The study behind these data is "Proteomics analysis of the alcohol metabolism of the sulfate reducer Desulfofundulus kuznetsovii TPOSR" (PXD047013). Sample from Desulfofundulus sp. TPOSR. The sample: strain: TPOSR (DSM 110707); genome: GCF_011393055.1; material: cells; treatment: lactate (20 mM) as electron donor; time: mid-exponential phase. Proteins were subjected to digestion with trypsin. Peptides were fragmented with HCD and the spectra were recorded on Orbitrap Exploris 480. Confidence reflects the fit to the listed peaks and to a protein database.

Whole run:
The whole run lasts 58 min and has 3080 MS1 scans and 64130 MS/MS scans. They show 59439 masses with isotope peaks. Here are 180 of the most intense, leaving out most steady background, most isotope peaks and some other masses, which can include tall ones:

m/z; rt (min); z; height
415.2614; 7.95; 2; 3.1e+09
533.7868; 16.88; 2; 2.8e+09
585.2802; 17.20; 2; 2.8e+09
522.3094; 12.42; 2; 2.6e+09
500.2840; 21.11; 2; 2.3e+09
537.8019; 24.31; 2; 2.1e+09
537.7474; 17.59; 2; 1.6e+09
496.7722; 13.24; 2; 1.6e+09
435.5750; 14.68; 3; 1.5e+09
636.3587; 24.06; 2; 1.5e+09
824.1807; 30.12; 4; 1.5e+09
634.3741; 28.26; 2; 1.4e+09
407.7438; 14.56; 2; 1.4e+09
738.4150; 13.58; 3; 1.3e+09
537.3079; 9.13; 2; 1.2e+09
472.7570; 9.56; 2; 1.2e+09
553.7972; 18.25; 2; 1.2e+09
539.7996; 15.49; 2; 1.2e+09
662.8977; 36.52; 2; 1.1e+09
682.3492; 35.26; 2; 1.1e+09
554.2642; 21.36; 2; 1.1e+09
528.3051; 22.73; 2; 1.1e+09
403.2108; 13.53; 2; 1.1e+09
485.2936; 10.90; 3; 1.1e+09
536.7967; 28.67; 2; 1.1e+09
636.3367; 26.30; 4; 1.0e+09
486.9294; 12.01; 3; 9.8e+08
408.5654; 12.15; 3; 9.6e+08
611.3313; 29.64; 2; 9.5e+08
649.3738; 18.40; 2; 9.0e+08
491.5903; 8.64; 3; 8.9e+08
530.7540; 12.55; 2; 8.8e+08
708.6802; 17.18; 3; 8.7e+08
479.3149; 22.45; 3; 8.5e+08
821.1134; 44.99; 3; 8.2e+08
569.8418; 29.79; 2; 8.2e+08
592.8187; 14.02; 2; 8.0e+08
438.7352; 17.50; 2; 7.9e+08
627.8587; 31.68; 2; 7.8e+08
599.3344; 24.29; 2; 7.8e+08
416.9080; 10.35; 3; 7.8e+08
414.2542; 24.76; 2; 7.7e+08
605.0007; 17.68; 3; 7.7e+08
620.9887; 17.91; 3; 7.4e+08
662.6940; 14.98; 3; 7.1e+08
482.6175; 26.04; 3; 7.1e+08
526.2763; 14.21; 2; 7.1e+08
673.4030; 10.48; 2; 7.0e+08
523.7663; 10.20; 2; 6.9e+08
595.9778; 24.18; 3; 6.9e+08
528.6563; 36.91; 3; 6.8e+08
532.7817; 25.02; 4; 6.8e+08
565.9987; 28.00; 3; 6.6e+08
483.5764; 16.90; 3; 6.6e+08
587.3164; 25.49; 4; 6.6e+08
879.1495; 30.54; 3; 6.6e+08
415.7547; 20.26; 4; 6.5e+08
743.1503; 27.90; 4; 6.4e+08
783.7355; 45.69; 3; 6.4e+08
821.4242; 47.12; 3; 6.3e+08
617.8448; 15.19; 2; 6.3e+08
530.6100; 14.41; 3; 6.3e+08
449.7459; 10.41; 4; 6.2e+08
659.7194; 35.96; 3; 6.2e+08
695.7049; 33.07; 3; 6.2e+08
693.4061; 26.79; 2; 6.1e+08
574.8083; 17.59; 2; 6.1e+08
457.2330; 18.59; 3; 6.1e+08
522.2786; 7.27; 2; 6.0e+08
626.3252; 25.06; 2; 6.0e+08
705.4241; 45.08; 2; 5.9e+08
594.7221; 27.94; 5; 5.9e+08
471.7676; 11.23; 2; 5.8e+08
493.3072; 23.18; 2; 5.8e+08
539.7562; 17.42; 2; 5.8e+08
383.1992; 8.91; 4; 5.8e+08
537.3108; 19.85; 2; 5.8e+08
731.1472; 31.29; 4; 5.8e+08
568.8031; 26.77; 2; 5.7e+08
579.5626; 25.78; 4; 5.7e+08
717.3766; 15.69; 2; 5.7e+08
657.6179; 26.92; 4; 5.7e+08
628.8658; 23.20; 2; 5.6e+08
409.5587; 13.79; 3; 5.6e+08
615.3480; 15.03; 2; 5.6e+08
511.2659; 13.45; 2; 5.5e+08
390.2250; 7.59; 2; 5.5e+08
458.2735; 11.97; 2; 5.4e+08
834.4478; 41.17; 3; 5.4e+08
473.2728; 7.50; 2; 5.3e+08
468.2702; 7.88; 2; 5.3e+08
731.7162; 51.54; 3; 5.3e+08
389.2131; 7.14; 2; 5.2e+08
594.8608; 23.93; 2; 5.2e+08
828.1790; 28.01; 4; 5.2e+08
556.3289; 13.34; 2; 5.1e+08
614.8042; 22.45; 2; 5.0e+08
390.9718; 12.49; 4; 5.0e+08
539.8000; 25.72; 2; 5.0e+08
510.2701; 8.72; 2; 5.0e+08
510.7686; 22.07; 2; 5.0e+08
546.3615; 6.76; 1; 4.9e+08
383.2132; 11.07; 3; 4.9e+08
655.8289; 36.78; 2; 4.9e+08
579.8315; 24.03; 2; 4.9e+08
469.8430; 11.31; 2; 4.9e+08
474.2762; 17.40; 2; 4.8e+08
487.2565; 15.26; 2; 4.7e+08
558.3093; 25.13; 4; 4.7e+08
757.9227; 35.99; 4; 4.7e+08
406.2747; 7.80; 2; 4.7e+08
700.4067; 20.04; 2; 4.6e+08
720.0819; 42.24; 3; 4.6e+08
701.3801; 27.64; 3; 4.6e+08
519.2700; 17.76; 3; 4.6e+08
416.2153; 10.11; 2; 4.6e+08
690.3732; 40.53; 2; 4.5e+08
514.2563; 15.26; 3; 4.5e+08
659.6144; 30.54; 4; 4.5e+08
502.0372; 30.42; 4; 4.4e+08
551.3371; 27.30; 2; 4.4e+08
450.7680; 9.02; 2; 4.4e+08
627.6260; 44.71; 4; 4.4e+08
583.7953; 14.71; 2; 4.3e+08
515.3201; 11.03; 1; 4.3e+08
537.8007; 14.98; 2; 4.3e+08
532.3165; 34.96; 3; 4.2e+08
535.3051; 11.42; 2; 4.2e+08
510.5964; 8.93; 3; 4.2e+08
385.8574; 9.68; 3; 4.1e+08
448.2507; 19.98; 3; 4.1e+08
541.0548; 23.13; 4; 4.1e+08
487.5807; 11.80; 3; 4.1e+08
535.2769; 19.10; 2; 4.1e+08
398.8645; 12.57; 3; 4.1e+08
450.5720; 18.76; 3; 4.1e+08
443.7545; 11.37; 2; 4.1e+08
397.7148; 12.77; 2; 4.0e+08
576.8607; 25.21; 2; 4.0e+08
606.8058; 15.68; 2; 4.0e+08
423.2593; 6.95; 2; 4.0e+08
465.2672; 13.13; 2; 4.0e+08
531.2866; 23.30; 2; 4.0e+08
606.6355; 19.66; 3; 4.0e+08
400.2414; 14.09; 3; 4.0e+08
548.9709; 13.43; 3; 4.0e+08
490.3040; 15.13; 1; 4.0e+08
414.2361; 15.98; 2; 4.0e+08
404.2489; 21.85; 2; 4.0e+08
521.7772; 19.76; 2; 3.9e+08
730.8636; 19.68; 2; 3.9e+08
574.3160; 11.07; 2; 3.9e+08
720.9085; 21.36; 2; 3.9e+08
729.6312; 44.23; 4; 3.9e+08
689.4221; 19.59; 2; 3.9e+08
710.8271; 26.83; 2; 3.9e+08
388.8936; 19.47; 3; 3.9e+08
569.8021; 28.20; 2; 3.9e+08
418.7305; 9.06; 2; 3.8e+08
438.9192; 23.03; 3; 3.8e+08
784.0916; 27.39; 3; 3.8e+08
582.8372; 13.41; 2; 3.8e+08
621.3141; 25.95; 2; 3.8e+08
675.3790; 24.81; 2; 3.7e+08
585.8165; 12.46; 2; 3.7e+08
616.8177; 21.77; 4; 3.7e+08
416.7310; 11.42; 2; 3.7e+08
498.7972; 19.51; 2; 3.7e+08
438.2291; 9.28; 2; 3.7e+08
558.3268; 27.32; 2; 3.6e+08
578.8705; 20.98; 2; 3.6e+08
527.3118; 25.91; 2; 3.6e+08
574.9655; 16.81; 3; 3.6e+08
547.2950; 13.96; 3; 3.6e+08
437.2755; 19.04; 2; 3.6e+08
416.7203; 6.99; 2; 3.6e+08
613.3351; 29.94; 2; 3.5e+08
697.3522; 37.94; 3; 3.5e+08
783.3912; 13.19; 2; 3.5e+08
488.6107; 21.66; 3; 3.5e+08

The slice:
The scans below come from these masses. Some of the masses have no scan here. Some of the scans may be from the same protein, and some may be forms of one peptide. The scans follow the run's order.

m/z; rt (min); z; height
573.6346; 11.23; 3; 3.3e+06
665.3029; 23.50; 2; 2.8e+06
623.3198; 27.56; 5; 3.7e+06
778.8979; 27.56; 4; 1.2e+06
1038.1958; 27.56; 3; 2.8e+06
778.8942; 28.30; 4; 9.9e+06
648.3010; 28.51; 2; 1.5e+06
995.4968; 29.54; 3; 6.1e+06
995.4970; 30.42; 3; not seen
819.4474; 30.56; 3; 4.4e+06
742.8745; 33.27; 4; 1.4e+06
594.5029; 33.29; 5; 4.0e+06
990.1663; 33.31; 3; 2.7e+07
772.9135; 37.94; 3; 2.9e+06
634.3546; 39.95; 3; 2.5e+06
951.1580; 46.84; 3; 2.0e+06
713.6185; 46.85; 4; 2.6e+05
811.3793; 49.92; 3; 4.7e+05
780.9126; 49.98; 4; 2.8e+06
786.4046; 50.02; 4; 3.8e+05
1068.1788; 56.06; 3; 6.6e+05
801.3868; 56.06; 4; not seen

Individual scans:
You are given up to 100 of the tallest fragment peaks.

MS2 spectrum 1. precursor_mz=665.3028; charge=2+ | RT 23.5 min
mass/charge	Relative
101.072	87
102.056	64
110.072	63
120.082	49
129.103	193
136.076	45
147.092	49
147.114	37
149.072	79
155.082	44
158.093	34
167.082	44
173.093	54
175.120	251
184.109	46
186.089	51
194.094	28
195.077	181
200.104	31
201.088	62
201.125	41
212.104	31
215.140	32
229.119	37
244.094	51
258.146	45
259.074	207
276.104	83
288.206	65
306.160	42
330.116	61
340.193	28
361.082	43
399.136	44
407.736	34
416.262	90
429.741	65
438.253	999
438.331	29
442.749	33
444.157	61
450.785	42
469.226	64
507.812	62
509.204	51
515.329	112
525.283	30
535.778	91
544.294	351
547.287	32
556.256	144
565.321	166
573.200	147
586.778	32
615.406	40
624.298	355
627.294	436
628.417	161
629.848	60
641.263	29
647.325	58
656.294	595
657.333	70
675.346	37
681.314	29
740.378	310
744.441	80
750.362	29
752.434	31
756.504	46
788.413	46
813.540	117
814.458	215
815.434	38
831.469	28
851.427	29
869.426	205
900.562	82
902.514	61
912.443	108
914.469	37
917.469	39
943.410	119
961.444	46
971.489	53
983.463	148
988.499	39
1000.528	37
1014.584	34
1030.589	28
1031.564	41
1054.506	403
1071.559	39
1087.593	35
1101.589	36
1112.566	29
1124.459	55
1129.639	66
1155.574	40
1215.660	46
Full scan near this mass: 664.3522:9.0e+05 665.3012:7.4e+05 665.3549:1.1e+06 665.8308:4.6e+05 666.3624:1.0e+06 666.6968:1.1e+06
Leading candidate: QM(+15.99)ANEIASYMR
Confidence: 99%
Also possible: nothing close
Protein: Fructose-1,6-bisphosphate aldolase/phosphatase (fbp, A0A1M6EZI1, Desulfofundulus thermosubterraneus)
Peak identities: 101.072: a1+, 102.056: immonium E, 136.076: immonium Y, 158.093: y1-NH3+, 175.120: y1+, 212.104: b2-CH4SO+, 259.074: b2-NH3+, 276.104: b2+, 306.160: y2+, 330.116: b3-NH3+, 444.157: b4-NH3+, 469.226: y3+, 556.256: y4+, 573.200: b5-NH3+, 627.294: y5+, 656.294: prec-H2O++, 740.378: y6+, 869.426: y7+, 983.463: y8+, 1054.506: y9+
Another precursor seems to contribute: EVLAEIQGSEVR, 2+, precursor 665.36. Ions: 229.119: b2+, 547.287: y5+, 675.346: y6+, 917.469: y8+, 1101.589: y10+

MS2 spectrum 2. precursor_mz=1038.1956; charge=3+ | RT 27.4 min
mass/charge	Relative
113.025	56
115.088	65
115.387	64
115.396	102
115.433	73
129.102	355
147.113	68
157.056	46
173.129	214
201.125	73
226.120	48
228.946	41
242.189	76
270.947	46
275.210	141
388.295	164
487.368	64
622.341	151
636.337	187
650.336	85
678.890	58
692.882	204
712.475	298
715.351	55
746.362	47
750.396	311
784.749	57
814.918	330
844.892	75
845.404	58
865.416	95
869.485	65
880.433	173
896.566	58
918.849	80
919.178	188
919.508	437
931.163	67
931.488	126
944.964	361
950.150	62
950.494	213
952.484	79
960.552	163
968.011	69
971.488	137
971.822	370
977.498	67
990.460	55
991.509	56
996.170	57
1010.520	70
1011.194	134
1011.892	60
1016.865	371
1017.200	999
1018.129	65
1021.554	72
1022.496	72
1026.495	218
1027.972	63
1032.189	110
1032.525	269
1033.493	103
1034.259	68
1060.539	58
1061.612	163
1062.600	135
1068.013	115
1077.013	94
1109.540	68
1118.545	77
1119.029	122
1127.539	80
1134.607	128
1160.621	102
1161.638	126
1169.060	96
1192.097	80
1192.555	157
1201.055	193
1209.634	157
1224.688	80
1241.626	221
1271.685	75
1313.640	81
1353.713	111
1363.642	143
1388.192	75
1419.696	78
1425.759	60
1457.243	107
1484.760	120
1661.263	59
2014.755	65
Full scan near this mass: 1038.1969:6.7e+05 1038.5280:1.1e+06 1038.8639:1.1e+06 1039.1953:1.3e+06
Leading candidate: SLGPFEPHRLHLDEMEYTTM(+15.99)PQVLKK
Confidence: 99%
Also possible: nothing close
Protein: Fructose-1,6-bisphosphate aldolase/phosphatase (fbp, A0A1M6EZI1, Desulfofundulus thermosubterraneus)
Peak identities: 129.102: y1-H2O+, 147.113: y1+, 173.129: a2+, 201.125: b2+, 226.120: internal-PQ, 242.189: internal-LK, 275.210: y2+, 388.295: y3+, 487.368: y4+, 636.337: b11++, 692.882: b12++, 712.475: y6+, 750.396: b13++, 814.918: b14++, 865.416: b8+, 880.433: b15++, 896.566: y8-CH4SO+, 944.964: b16++, 952.484: y23+++, 960.552: y8+, 971.488: y24+++, 971.822: y24+++ 13C, 1016.865: prec-CH4SO+++, 1017.200: prec-CH4SO+++ 13C, 1026.495: b17++, 1032.189: prec-H2O+++, 1032.525: prec-NH3+++, 1061.612: y9+, 1068.013: b18-H2O++, 1077.013: b18++, 1118.545: b19-H2O++, 1119.029: b19-NH3++, 1127.539: b19++, 1134.607: b10+, 1192.555: b20-NH3++, 1201.055: b20++, 1209.634: y20-CH4SO++, 1224.688: y10+, 1241.626: y20++, 1271.685: b11+, 1313.640: b22++, 1353.713: y11+, 1419.696: b24++, 1484.760: y12+

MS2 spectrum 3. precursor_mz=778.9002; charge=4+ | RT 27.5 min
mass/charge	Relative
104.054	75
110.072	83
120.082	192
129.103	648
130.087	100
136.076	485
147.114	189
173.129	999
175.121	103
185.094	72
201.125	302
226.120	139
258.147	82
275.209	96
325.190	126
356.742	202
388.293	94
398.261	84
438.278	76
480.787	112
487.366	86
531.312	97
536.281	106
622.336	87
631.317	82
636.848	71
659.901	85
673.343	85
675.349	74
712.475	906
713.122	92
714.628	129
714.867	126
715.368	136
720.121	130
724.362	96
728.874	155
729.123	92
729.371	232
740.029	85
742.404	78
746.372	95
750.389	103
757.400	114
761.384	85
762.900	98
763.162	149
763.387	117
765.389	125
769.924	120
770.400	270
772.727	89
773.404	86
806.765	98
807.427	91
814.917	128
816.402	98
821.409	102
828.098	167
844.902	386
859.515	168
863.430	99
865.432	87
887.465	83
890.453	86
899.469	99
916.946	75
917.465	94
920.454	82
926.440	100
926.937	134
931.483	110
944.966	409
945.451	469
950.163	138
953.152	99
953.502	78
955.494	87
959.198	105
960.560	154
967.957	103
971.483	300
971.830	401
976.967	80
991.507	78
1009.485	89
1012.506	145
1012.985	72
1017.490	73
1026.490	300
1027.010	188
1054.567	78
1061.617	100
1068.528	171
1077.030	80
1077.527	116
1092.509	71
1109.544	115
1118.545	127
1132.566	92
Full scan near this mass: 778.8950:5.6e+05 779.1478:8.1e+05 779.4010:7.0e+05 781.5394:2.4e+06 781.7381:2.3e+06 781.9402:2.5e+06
The same neutral mass as scan 2, in a different charge state and at about the same time. Shared peaks include that scan's y1+, y2+, y3+, y4+, y6+, y8+, y9+ and y24+++.
Leading candidate: SLGPFEPHRLHLDEMEYTTM(+15.99)PQVLKK
Confidence: 99%
Also possible: nothing close
Protein: Fructose-1,6-bisphosphate aldolase/phosphatase (fbp, A0A1M6EZI1, Desulfofundulus thermosubterraneus)
Peak identities: 104.054: immonium M, 110.072: immonium H, 120.082: immonium F, 129.103: y1-H2O+, 130.087: y1-NH3+, 136.076: immonium Y, 147.114: y1+, 173.129: a2+, 201.125: b2+, 226.120: internal-PQ, 258.147: b3+, 275.209: y2+, 325.190: internal-PQV, 356.742: y6++, 388.293: y3+, 438.278: internal-PQVL, 480.787: y8++, 487.366: y4+, 531.312: y9++, 631.317: b6+, 712.475: y6+, 728.874: y24++++, 729.123: y24++++ 13C, 729.371: y24++++ 13C2, 750.389: b13++, 762.900: prec-CH4SO++++, 814.917: b14++, 828.098: y20+++, 859.515: y7+, 865.432: b8+, 944.966: b16++, 960.560: y8+, 971.483: y24+++, 1017.490: b17-H2O++, 1026.490: b17++, 1061.617: y9+, 1077.030: b18++, 1077.527: b18++ 13C, 1118.545: b19-H2O++

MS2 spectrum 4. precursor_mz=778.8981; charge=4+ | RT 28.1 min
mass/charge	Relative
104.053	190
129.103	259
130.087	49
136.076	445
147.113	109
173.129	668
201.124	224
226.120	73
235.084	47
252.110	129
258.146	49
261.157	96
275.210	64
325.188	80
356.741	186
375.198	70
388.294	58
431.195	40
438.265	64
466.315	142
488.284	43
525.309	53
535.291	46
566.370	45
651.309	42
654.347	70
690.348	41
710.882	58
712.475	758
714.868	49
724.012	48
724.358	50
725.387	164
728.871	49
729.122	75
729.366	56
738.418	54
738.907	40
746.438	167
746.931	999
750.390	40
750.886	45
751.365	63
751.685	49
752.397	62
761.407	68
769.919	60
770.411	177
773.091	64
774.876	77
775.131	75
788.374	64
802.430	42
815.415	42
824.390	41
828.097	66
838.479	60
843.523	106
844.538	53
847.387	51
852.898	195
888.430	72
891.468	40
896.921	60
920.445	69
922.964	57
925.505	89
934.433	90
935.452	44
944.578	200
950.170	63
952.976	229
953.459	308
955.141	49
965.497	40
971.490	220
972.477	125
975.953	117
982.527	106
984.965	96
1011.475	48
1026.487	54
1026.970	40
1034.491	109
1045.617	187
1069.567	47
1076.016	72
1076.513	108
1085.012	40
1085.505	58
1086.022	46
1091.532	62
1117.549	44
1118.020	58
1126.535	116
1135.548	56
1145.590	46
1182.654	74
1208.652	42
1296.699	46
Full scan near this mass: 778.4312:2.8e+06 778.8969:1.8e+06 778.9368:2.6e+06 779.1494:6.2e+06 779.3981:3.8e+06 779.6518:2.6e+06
The same neutral mass as scan 2, at another charge. A modification may sit on another residue here, which would move the fragments between the two sites. The peaks in common include scan 2's b2+, b13++, y1+, y2+, y3+, y6+ and y24+++.
Leading candidate: SLGPFEPHRLHLDEM(+15.99)EYTTMPQVLKK
Confidence: 99%
Also possible: nothing close
Protein: Fructose-1,6-bisphosphate aldolase/phosphatase (fbp, A0A1M6EZI1, Desulfofundulus thermosubterraneus)
Peak identities: 104.053: immonium M, 129.103: y1-H2O+, 130.087: y1-NH3+, 136.076: immonium Y, 147.113: y1+, 173.129: a2+, 201.124: b2+, 258.146: b3+, 275.210: y2+, 325.188: internal-PQV, 356.741: y6++, 388.294: y3+, 431.195: internal-GPFE, 566.370: internal-PQVLK, 712.475: y6+, 728.871: y24++++, 729.122: y24++++ 13C, 729.366: y24++++ 13C2, 750.390: b13++, 750.886: b13++ 13C, 828.097: y20+++, 843.523: y7+, 888.430: b15++, 944.578: y8+, 971.490: y24+++, 1034.491: b17++, 1045.617: y9+, 1076.016: b18-H2O++, 1076.513: b18-NH3++, 1085.012: b18++, 1085.505: b18++ 13C, 1126.535: b19-H2O++, 1135.548: b19++
Another precursor seems to contribute: RLPVPMM(+15.99)NILNGGK, 2+, precursor 778.43. Ions: 261.157: y3+, 375.198: y4+, 466.315: b4+, 488.284: y5+

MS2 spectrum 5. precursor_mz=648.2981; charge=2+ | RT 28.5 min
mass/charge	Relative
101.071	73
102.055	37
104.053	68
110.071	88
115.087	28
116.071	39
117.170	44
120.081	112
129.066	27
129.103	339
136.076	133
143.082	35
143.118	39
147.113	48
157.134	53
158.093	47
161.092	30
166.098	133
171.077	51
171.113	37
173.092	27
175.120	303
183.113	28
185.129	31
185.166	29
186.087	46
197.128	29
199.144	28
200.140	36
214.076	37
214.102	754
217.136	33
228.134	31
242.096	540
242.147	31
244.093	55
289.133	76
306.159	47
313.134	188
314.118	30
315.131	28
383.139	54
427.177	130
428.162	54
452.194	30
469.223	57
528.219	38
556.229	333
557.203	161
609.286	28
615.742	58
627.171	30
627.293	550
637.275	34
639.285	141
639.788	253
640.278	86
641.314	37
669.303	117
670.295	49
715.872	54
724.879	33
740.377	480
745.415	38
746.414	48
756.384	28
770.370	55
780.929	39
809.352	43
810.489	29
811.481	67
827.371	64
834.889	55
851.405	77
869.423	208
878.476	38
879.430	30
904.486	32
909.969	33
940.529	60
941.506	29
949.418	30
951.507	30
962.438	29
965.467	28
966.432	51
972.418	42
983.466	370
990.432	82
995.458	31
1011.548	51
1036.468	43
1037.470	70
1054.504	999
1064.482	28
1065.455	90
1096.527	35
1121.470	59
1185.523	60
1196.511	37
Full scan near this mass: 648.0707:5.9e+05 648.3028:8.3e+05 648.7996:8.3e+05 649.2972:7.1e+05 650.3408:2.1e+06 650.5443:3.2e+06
Leading candidate: none found

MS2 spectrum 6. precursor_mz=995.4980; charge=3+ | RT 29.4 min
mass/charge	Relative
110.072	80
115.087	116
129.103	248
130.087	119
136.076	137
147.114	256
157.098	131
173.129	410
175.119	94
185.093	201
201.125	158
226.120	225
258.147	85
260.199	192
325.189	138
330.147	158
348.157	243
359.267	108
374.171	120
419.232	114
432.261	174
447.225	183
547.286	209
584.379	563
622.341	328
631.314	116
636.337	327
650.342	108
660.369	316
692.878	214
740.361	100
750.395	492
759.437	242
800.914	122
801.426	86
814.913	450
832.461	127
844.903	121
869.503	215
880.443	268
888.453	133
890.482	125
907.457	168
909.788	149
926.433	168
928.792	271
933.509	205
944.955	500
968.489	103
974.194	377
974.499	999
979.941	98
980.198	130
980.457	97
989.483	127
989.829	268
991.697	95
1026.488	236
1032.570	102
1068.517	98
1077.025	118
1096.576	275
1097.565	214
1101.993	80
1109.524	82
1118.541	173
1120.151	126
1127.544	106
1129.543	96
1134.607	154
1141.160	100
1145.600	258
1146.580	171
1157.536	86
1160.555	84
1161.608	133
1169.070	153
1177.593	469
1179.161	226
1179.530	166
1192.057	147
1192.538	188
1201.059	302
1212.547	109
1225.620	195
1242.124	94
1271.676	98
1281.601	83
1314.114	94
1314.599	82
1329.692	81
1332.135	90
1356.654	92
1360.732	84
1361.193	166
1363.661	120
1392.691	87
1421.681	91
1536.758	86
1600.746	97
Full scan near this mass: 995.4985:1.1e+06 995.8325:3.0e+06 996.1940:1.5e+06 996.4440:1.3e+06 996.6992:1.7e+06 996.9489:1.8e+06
Compared with scan 4, the neutral mass is about 128.09 Da lighter. The peaks in common include that scan's b2+, b3+, b13++ and y1+. Shifted by that mass, divided by the ion's charge: scan 4's y3+ to 260.199 (y2+ here), y6+ to 584.379 (y5+ here), y24+++ to 928.792 (y23+++ here).
Leading candidate: SLGPFEPHRLHLDEMEYTTM(+15.99)PQVLK
Confidence: 99%
Also possible: nothing close
Protein: Fructose-1,6-bisphosphate aldolase/phosphatase (fbp, A0A1M6EZI1, Desulfofundulus thermosubterraneus)
Peak identities: 110.072: immonium H, 129.103: y1-H2O+, 130.087: y1-NH3+, 136.076: immonium Y, 147.114: y1+, 173.129: a2+, 201.125: b2+, 226.120: internal-PQ, 258.147: b3+, 260.199: y2+, 325.189: internal-PQV, 359.267: y3+, 374.171: internal-PFE, 584.379: y5+, 631.314: b6+, 636.337: b11++, 692.878: b12++, 750.395: b13++, 814.913: b14++, 832.461: y7+, 880.443: b15++, 909.788: y22+++, 928.792: y23+++, 933.509: y8+, 944.955: b16++, 989.483: prec-H2O+++, 989.829: prec-NH3+++, 1026.488: b17++, 1068.517: b18-NH3++, 1077.025: b18++, 1096.576: y9+, 1118.541: b19-H2O++, 1127.544: b19++, 1134.607: b10+, 1145.600: y19-CH4SO++, 1169.070: y19-NH3++, 1177.593: y19++, 1192.057: b20-H2O++, 1192.538: b20-NH3++, 1201.059: b20++, 1225.620: y10+, 1242.124: y20++, 1271.676: b11+, 1356.654: y11+, 1392.691: y23++, 1600.746: y13+

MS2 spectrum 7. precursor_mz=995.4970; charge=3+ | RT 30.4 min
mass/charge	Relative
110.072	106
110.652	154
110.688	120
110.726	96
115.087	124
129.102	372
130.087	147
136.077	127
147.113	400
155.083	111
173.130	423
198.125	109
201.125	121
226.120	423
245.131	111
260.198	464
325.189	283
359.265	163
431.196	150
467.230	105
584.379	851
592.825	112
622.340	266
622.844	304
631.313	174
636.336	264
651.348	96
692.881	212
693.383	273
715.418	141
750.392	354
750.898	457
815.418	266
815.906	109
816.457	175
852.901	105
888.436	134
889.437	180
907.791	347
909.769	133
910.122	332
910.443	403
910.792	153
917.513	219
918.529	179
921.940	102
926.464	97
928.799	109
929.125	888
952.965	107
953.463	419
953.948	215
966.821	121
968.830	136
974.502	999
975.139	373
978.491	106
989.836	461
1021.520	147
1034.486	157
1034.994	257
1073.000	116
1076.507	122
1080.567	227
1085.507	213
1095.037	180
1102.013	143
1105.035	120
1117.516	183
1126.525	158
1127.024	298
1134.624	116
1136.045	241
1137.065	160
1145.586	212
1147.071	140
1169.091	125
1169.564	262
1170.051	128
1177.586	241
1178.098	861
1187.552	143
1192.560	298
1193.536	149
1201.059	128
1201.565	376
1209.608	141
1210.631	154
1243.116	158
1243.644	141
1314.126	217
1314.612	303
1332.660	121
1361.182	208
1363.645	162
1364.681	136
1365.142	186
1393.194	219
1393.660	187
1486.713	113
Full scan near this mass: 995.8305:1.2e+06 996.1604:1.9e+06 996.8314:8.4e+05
The same precursor as scan 6. A modification may sit on another residue here, which would move the fragments between the two sites. Shared peaks include scan 6's b12++, b13++, b20++, y1+, y2+, y3+, y5+ and y19++.
Leading candidate: SLGPFEPHRLHLDEM(+15.99)EYTTMPQVLK
Confidence: 99%
Also possible: nothing close
Protein: Fructose-1,6-bisphosphate aldolase/phosphatase (fbp, A0A1M6EZI1, Desulfofundulus thermosubterraneus)
Peak identities: 110.072: immonium H, 129.102: y1-H2O+, 130.087: y1-NH3+, 136.077: immonium Y, 147.113: y1+, 173.130: a2+, 201.125: b2+, 260.198: y2+, 325.189: internal-PQV, 359.265: y3+, 431.196: internal-GPFE, 584.379: y5+, 631.313: b6+, 636.336: b11++, 692.881: b12++, 693.383: b12++ 13C, 715.418: y6+, 750.392: b13++, 750.898: b13++ 13C, 816.457: y7+, 888.436: b15++, 917.513: y8+, 952.965: b16++, 989.836: prec-NH3+++, 1021.520: b9+, 1034.486: b17++, 1034.994: b17++ 13C, 1076.507: b18-NH3++, 1080.567: y9+, 1126.525: b19-H2O++, 1127.024: b19-NH3++, 1134.624: b10+, 1145.586: y19-CH4SO++, 1169.091: y19-NH3++, 1177.586: y19++, 1192.560: b20-NH3++, 1201.059: b20++, 1209.608: y10+

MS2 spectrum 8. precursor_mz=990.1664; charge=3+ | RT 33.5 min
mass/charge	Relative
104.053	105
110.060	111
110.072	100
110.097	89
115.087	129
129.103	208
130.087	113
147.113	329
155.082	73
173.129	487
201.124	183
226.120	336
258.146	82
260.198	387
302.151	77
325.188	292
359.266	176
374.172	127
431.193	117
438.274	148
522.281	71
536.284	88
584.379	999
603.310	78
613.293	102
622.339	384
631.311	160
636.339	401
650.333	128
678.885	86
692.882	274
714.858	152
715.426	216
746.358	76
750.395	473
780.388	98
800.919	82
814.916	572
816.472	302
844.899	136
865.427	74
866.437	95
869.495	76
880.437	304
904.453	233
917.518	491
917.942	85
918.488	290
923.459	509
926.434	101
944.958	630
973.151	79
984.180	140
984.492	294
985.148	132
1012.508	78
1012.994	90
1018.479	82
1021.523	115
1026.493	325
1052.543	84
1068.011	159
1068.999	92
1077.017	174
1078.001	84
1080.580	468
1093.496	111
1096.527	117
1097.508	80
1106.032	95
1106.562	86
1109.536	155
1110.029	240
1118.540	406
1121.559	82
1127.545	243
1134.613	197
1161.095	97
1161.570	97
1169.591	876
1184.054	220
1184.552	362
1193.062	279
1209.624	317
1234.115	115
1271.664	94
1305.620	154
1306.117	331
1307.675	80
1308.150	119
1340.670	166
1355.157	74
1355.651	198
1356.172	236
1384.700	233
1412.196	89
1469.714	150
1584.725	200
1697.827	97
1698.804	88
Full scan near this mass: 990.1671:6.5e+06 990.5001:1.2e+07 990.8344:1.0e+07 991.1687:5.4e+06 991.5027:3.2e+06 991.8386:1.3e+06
Against scan 7, this peptide measures about 15.99 Da lighter. Shared peaks include scan 7's y2+, y3+, y5+, y6+, y7+, y8+, y9+ and y10+. Moved by the same mass, divided by the ion's charge: that scan's b15++ to 880.437, b16++ to 944.958, b17++ to 1026.493, b20++ to 1193.062, y19++ to 1169.591.
Leading candidate: SLGPFEPHRLHLDEMEYTTMPQVLK
Confidence: 99%
Also possible: nothing close
Protein: Fructose-1,6-bisphosphate aldolase/phosphatase (fbp, A0A1M6EZI1, Desulfofundulus thermosubterraneus)
Peak identities: 104.053: immonium M, 110.072: immonium H, 129.103: y1-H2O+, 130.087: y1-NH3+, 147.113: y1+, 155.082: internal-GP, 173.129: a2+, 201.124: b2+, 226.120: internal-PQ, 258.146: b3+, 260.198: y2+, 302.151: internal-GPF, 325.188: internal-PQV, 359.266: y3+, 374.172: internal-PFE, 431.193: internal-GPFE, 438.274: internal-PQVL, 584.379: y5+, 613.293: b6-H2O+, 631.311: b6+, 636.339: b11++, 692.882: b12++, 715.426: y6+, 750.395: b13++, 814.916: b14++, 816.472: y7+, 865.427: b8+, 880.437: b15++, 904.453: y22+++, 917.518: y8+, 917.942: y15++, 923.459: y23+++, 944.958: b16++, 984.492: prec-NH3+++, 1021.523: b9+, 1026.493: b17++, 1052.543: y17++, 1068.011: b18-H2O++, 1077.017: b18++, 1080.580: y9+, 1118.540: b19-H2O++, 1127.545: b19++, 1134.613: b10+, 1161.095: y19-NH3++, 1169.591: y19++, 1184.054: b20-H2O++, 1184.552: b20-NH3++, 1193.062: b20++, 1209.624: y10+, 1234.115: y20++, 1271.664: b11+, 1305.620: b22++, 1306.117: b22++ 13C, 1340.670: y11+, 1355.157: b23++, 1355.651: b23++ 13C, 1356.172: y22++, 1384.700: y23++, 1469.714: y12+, 1584.725: y13+, 1697.827: y14+

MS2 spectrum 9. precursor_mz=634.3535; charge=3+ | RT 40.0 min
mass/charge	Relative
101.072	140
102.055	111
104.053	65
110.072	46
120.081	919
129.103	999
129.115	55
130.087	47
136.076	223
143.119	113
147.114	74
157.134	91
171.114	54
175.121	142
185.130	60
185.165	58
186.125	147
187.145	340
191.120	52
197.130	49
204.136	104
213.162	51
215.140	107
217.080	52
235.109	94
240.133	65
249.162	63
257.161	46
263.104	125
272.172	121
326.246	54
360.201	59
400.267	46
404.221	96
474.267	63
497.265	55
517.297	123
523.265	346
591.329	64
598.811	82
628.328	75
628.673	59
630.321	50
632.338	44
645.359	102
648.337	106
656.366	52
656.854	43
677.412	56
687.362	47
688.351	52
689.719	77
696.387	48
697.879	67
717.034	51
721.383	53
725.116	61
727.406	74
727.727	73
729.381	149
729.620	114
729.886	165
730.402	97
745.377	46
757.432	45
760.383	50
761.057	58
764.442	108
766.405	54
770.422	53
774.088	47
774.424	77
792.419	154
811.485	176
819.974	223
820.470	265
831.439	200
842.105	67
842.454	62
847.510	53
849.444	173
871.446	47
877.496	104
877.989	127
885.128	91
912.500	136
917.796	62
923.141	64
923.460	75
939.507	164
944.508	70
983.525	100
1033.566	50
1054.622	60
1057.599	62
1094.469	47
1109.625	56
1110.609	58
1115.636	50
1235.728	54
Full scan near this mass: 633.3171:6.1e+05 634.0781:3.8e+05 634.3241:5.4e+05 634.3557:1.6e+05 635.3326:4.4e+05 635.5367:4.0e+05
Leading candidate: FDGPPRVVALGFQLAEGK
Confidence: 99%
Also possible: nothing close
Protein: Fructose-1,6-bisphosphate aldolase/phosphatase (fbp, A0A1M6EZI1, Desulfofundulus thermosubterraneus)
Peak identities: 101.072: immonium Q, 102.055: immonium E, 120.081: immonium F, 129.103: y1-H2O+, 129.115: immonium R, 130.087: y1-NH3+, 147.114: y1+, 186.125: y2-H2O+, 204.136: y2+, 235.109: a2+, 263.104: b2+, 404.221: y4+, 517.297: y5+, 628.328: y6-NH3+, 628.673: prec-NH3+++, 645.359: y6+, 774.424: y7-H2O+, 792.419: y7+, 819.974: y16++, 820.470: y16++ 13C, 831.439: y8-H2O+, 849.444: y8+, 877.496: y17++, 939.507: b9+, 944.508: y9-H2O+, 1033.566: y10+, 1109.625: b11+, 1115.636: y11-NH3+

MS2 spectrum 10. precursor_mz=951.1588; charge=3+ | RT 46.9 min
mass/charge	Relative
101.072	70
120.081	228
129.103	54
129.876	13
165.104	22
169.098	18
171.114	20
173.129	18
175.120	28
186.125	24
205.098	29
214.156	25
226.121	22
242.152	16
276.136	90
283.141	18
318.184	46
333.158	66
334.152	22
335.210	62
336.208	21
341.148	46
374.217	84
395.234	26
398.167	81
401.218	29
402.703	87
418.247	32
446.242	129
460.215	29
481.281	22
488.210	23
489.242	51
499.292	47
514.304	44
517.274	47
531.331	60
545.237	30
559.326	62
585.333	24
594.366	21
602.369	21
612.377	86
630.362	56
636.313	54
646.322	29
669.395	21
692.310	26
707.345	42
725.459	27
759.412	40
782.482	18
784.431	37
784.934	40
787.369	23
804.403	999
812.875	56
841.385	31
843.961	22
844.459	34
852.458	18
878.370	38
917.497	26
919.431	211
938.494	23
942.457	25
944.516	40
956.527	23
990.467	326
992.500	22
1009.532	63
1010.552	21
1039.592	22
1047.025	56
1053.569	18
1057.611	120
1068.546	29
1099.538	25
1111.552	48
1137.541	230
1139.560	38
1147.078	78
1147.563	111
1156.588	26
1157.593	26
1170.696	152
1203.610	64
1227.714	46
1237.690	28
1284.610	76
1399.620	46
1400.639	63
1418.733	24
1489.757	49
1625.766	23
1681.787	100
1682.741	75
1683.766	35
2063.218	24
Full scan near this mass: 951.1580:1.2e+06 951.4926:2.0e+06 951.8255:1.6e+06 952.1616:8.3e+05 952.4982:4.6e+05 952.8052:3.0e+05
Leading candidate: LGFQLAEGKLIGPQDFFADPAFDQAR
Confidence: 99%
Also possible: nothing close
Protein: Fructose-1,6-bisphosphate aldolase/phosphatase (fbp, A0A1M6EZI1, Desulfofundulus thermosubterraneus)
Peak identities: 101.072: immonium Q, 120.081: immonium F, 169.098: internal-PA, 171.114: b2+, 175.120: y1+, 186.125: internal-GK, 205.098: internal-GF, 214.156: internal-QL-CO, 226.121: internal-PQ, 242.152: internal-QL, 276.136: internal-FQ, 283.141: internal-GPQ, 318.184: b3+, 333.158: internal-GFQ, 341.148: internal-PQD, 374.217: y3+, 398.167: internal-GPQD, 402.703: y7++, 418.247: a4+, 446.242: b4+, 460.215: y8++, 489.242: y4+, 531.331: a5+, 559.326: b5+, 602.369: a6+, 630.362: b6+, 636.313: y5+, 707.345: y6+, 759.412: b7+, 784.431: b15++, 784.934: b15++ 13C, 787.369: y7-NH3+, 804.403: y7+, 812.875: y14++, 841.385: y15++, 919.431: y8+, 944.516: b9+, 990.467: y9+, 1039.592: b10-H2O+, 1047.025: y19++, 1057.611: b10+, 1111.552: y20++, 1137.541: y10+, 1147.078: y21++, 1170.696: b11+, 1203.610: y22++, 1227.714: b12+, 1284.610: y11+, 1399.620: y12+, 1681.787: y15+

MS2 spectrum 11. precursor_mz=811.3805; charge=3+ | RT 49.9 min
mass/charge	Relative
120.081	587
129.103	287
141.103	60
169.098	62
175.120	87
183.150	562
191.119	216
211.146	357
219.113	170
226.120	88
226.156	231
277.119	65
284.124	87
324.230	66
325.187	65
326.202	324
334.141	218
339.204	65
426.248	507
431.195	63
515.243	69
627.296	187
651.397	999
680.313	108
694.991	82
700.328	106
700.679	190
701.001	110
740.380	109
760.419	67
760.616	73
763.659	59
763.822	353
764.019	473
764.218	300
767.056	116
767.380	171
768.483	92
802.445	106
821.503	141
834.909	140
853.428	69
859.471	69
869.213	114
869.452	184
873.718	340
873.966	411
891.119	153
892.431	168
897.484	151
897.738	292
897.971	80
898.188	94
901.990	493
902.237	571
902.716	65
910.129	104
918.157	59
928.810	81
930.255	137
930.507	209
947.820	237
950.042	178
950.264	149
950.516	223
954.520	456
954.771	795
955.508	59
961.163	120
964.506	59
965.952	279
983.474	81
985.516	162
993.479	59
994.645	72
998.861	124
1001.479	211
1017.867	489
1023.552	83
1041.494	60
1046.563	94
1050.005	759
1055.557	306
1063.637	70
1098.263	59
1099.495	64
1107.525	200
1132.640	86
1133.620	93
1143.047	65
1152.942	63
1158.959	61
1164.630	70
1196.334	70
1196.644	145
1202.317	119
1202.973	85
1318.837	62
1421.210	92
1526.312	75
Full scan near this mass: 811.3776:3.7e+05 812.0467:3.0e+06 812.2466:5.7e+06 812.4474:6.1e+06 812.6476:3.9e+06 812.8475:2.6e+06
Relative to scan 1, the neutral mass is about 1102.53 Da heavier. Shared peaks include that scan's y1+, y5+, y6+ and y8+.
Leading candidate: FADPAFDQARQMANEIASYMR
Confidence: 99%
Also possible: nothing close
Protein: Fructose-1,6-bisphosphate aldolase/phosphatase (fbp, A0A1M6EZI1, Desulfofundulus thermosubterraneus)
Peak identities: 120.081: immonium F, 175.120: y1+, 191.119: a2+, 219.113: b2+, 334.141: b3+, 431.195: b4+, 627.296: y5+, 740.380: y6+, 834.909: y14++, 892.431: y15++, 965.952: y16++, 983.474: y8+, 1001.479: y17++, 1041.494: y18-NH3++, 1050.005: y18++, 1107.525: y19++, 1143.047: y20++

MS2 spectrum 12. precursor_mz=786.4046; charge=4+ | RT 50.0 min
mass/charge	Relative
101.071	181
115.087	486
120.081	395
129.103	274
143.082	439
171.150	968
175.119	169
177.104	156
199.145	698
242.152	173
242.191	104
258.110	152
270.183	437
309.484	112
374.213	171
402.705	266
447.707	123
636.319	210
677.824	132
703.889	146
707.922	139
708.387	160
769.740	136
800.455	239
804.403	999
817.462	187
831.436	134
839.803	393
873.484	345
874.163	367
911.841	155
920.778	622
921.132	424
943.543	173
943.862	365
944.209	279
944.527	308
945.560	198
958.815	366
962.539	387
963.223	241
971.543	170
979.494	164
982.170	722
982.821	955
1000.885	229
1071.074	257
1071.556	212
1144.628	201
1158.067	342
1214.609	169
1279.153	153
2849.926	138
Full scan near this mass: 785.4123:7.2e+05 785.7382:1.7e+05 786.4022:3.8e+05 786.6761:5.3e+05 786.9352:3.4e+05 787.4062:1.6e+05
Leading candidate: VVALGFQLAEGKLIGPQDFFADPAFDQAR, carrying a sodium ion in place of a proton (+21.982 Da) at an undetermined site
Confidence: 40%
Also possible: anything else 60%
Protein: Fructose-1,6-bisphosphate aldolase/phosphatase (fbp, A0A1M6EZI1, Desulfofundulus thermosubterraneus), if the peptide is right
Peak identities: 101.071: immonium Q, 120.081: immonium F, 171.150: a2+, 175.119: y1+, 199.145: b2+, 242.152: internal-ALG, 242.191: a3+, 270.183: b3+, 374.213: y3+, 402.705: y7++, 636.319: y5+, 804.403: y7+, 920.778: y25+++, 982.170: y27+++, 1158.067: y21++, 1214.609: y22++

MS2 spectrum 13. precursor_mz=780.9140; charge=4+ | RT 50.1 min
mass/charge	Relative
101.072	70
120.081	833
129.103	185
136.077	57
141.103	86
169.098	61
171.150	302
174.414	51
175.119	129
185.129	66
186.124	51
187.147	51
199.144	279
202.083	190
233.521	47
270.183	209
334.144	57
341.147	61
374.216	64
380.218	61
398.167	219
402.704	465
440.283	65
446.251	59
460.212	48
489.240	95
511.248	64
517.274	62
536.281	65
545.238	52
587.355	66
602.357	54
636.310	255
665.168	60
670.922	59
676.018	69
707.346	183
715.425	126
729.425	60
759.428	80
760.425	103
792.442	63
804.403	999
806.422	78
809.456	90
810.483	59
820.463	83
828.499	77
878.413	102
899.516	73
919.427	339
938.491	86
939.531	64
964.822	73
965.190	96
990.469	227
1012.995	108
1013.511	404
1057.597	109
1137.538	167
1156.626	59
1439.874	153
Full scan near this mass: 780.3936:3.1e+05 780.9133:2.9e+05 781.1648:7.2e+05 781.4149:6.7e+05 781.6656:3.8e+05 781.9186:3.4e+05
Relative to scan 10, this peptide measures about 269.17 Da heavier. Recurring here: scan 10's y5+, y6+, y7+, y7++, y8+, y8++, y9+ and y10+. Moved by the same mass: that scan's b2+ to 440.283 (b5+ here), b3+ to 587.355 (b6+ here), b4+ to 715.425 (b7+ here), b5+ to 828.499 (b8+ here), b11+ to 1439.874 (b14+ here).
Leading candidate: VVALGFQLAEGKLIGPQDFFADPAFDQAR
Confidence: 99%
Also possible: nothing close
Protein: Fructose-1,6-bisphosphate aldolase/phosphatase (fbp, A0A1M6EZI1, Desulfofundulus thermosubterraneus)
Peak identities: 101.072: immonium Q, 120.081: immonium F, 141.103: internal-PA-CO, 169.098: internal-PA, 171.150: a2+, 175.119: y1+, 185.129: internal-AL, 186.124: internal-GK, 199.144: b2+, 270.183: b3+, 341.147: internal-PQD, 374.216: y3+, 398.167: internal-GPQD, 402.704: y7++, 440.283: b5+, 460.212: y8++, 489.240: y4+, 587.355: b6+, 636.310: y5+, 707.346: y6+, 715.425: b7+, 804.403: y7+, 810.483: b8-H2O+, 828.499: b8+, 919.427: y8+, 990.469: y9+, 1137.538: y10+, 1439.874: b14+

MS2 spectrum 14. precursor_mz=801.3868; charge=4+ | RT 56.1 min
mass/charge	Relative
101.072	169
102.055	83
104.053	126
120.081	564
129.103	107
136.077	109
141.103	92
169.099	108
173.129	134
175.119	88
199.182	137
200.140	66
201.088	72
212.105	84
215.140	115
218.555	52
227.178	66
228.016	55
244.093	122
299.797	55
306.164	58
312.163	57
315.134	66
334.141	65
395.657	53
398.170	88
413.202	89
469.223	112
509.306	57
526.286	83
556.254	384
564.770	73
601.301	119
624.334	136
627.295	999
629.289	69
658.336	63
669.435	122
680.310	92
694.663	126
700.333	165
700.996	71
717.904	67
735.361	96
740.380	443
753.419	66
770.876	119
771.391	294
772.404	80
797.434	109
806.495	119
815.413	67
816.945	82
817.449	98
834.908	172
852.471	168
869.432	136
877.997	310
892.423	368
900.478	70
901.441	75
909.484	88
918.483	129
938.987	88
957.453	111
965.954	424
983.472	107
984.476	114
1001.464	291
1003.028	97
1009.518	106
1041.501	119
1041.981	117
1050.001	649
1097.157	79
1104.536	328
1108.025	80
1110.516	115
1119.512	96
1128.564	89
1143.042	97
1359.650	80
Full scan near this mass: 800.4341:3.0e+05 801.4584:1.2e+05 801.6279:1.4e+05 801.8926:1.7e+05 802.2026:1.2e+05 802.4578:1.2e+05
Relative to scan 11, this peptide measures about 770.40 Da heavier. Recurring here: that scan's y6+, y8+, y14++, y15++, y16++, y17++, y18++ and y20++. Moved by the same mass: that scan's b3+ to 1104.536 (b10+ here).
Leading candidate: LIGPQDFFADPAFDQARQMANEIASYMR
Confidence: 99%
Also possible: nothing close
Protein: Fructose-1,6-bisphosphate aldolase/phosphatase (fbp, A0A1M6EZI1, Desulfofundulus thermosubterraneus)
Peak identities: 101.072: immonium Q, 102.055: immonium E, 104.053: immonium M, 120.081: immonium F, 136.077: immonium Y, 141.103: internal-PA-CO, 169.099: internal-PA, 175.119: y1+, 199.182: a2+, 227.178: b2+, 244.093: internal-QD, 306.164: y2+, 315.134: internal-DQA, 334.141: internal-FAD, 398.170: internal-GPQD, 469.223: y3+, 509.306: b5+, 556.254: y4+, 624.334: b6+, 627.295: y5+, 700.333: y18+++, 735.361: y12++, 740.380: y6+, 770.876: y13++, 771.391: b7+, 834.908: y14++, 869.432: y7+, 892.423: y15++, 900.478: b8-H2O+, 901.441: b8-NH3+, 918.483: b8+, 957.453: y16-NH3++, 965.954: y16++, 983.472: y8+, 984.476: y8+ 13C, 1001.464: y17++, 1009.518: b18++, 1041.501: y18-NH3++, 1050.001: y18++, 1104.536: b10+, 1110.516: b20++, 1143.042: y20++

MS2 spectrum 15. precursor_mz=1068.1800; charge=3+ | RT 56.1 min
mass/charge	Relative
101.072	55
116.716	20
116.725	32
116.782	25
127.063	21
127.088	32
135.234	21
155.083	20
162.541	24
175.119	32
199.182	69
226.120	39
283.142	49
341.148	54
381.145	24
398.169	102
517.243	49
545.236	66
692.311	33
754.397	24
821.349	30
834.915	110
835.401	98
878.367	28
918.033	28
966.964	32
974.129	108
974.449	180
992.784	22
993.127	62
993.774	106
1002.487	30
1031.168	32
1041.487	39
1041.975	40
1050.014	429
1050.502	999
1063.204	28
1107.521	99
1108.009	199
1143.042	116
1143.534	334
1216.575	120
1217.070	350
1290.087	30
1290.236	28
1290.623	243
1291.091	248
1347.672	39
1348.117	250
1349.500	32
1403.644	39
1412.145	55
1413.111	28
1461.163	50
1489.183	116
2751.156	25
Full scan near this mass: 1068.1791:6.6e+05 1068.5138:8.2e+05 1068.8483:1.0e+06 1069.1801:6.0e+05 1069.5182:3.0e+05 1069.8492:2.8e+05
The same neutral mass as scan 14, at another charge and at about the same time. The peaks in common include scan 14's y1+, y14++, y18++ and y20++.
Leading candidate: LIGPQDFFADPAFDQARQMANEIASYMR
Confidence: 90%
Also possible: nothing close
Protein: Fructose-1,6-bisphosphate aldolase/phosphatase (fbp, A0A1M6EZI1, Desulfofundulus thermosubterraneus)
Peak identities: 101.072: immonium Q, 175.119: y1+, 199.182: a2+, 754.397: b7-NH3+, 834.915: y14++, 1041.487: y18-NH3++, 1050.014: y18++, 1107.521: y19++, 1143.042: y20++, 1216.575: y21++, 1290.087: y22++

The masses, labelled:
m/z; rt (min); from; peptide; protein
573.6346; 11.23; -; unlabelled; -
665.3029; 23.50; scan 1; QM(+15.99)ANEIASYMR; fbp
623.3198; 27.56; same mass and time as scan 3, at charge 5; SLGPFEPHRLHLDEMEYTTM(+15.99)PQVLKK; fbp
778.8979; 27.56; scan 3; SLGPFEPHRLHLDEMEYTTM(+15.99)PQVLKK; fbp
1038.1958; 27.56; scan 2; SLGPFEPHRLHLDEMEYTTM(+15.99)PQVLKK; fbp
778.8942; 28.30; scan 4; SLGPFEPHRLHLDEM(+15.99)EYTTMPQVLKK; fbp
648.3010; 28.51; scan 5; unlabelled; -
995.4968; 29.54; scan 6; SLGPFEPHRLHLDEMEYTTM(+15.99)PQVLK; fbp
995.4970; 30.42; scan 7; SLGPFEPHRLHLDEM(+15.99)EYTTMPQVLK; fbp
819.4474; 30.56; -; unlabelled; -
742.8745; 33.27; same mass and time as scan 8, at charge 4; SLGPFEPHRLHLDEMEYTTMPQVLK; fbp
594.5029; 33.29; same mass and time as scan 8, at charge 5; SLGPFEPHRLHLDEMEYTTMPQVLK; fbp
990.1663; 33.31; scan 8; SLGPFEPHRLHLDEMEYTTMPQVLK; fbp
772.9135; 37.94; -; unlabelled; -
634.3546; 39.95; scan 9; FDGPPRVVALGFQLAEGK; fbp
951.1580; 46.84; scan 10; LGFQLAEGKLIGPQDFFADPAFDQAR; fbp
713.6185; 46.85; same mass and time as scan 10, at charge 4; LGFQLAEGKLIGPQDFFADPAFDQAR; fbp
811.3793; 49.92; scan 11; FADPAFDQARQMANEIASYMR; fbp
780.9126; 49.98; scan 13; VVALGFQLAEGKLIGPQDFFADPAFDQAR; fbp
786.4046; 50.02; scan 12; VVALGFQLAEGKLIGPQDFFADPAFDQAR, carrying a sodium ion in place of a proton (+21.982 Da) at an undetermined site (only a guess); fbp, if the peptide is right
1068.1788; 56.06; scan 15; LIGPQDFFADPAFDQARQMANEIASYMR; fbp
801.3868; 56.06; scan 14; LIGPQDFFADPAFDQARQMANEIASYMR; fbp

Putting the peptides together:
- Scans 1, 2, 3, 4, 6, 7, 8, 9, 10, 11, 13, 14 and 15: 8 peptides of Fructose-1,6-bisphosphate aldolase/phosphatase (fbp, A0A1M6EZI1, Desulfofundulus thermosubterraneus). These scans cover residues 284-355 of its 364 residues. Scan 12 may belong here too.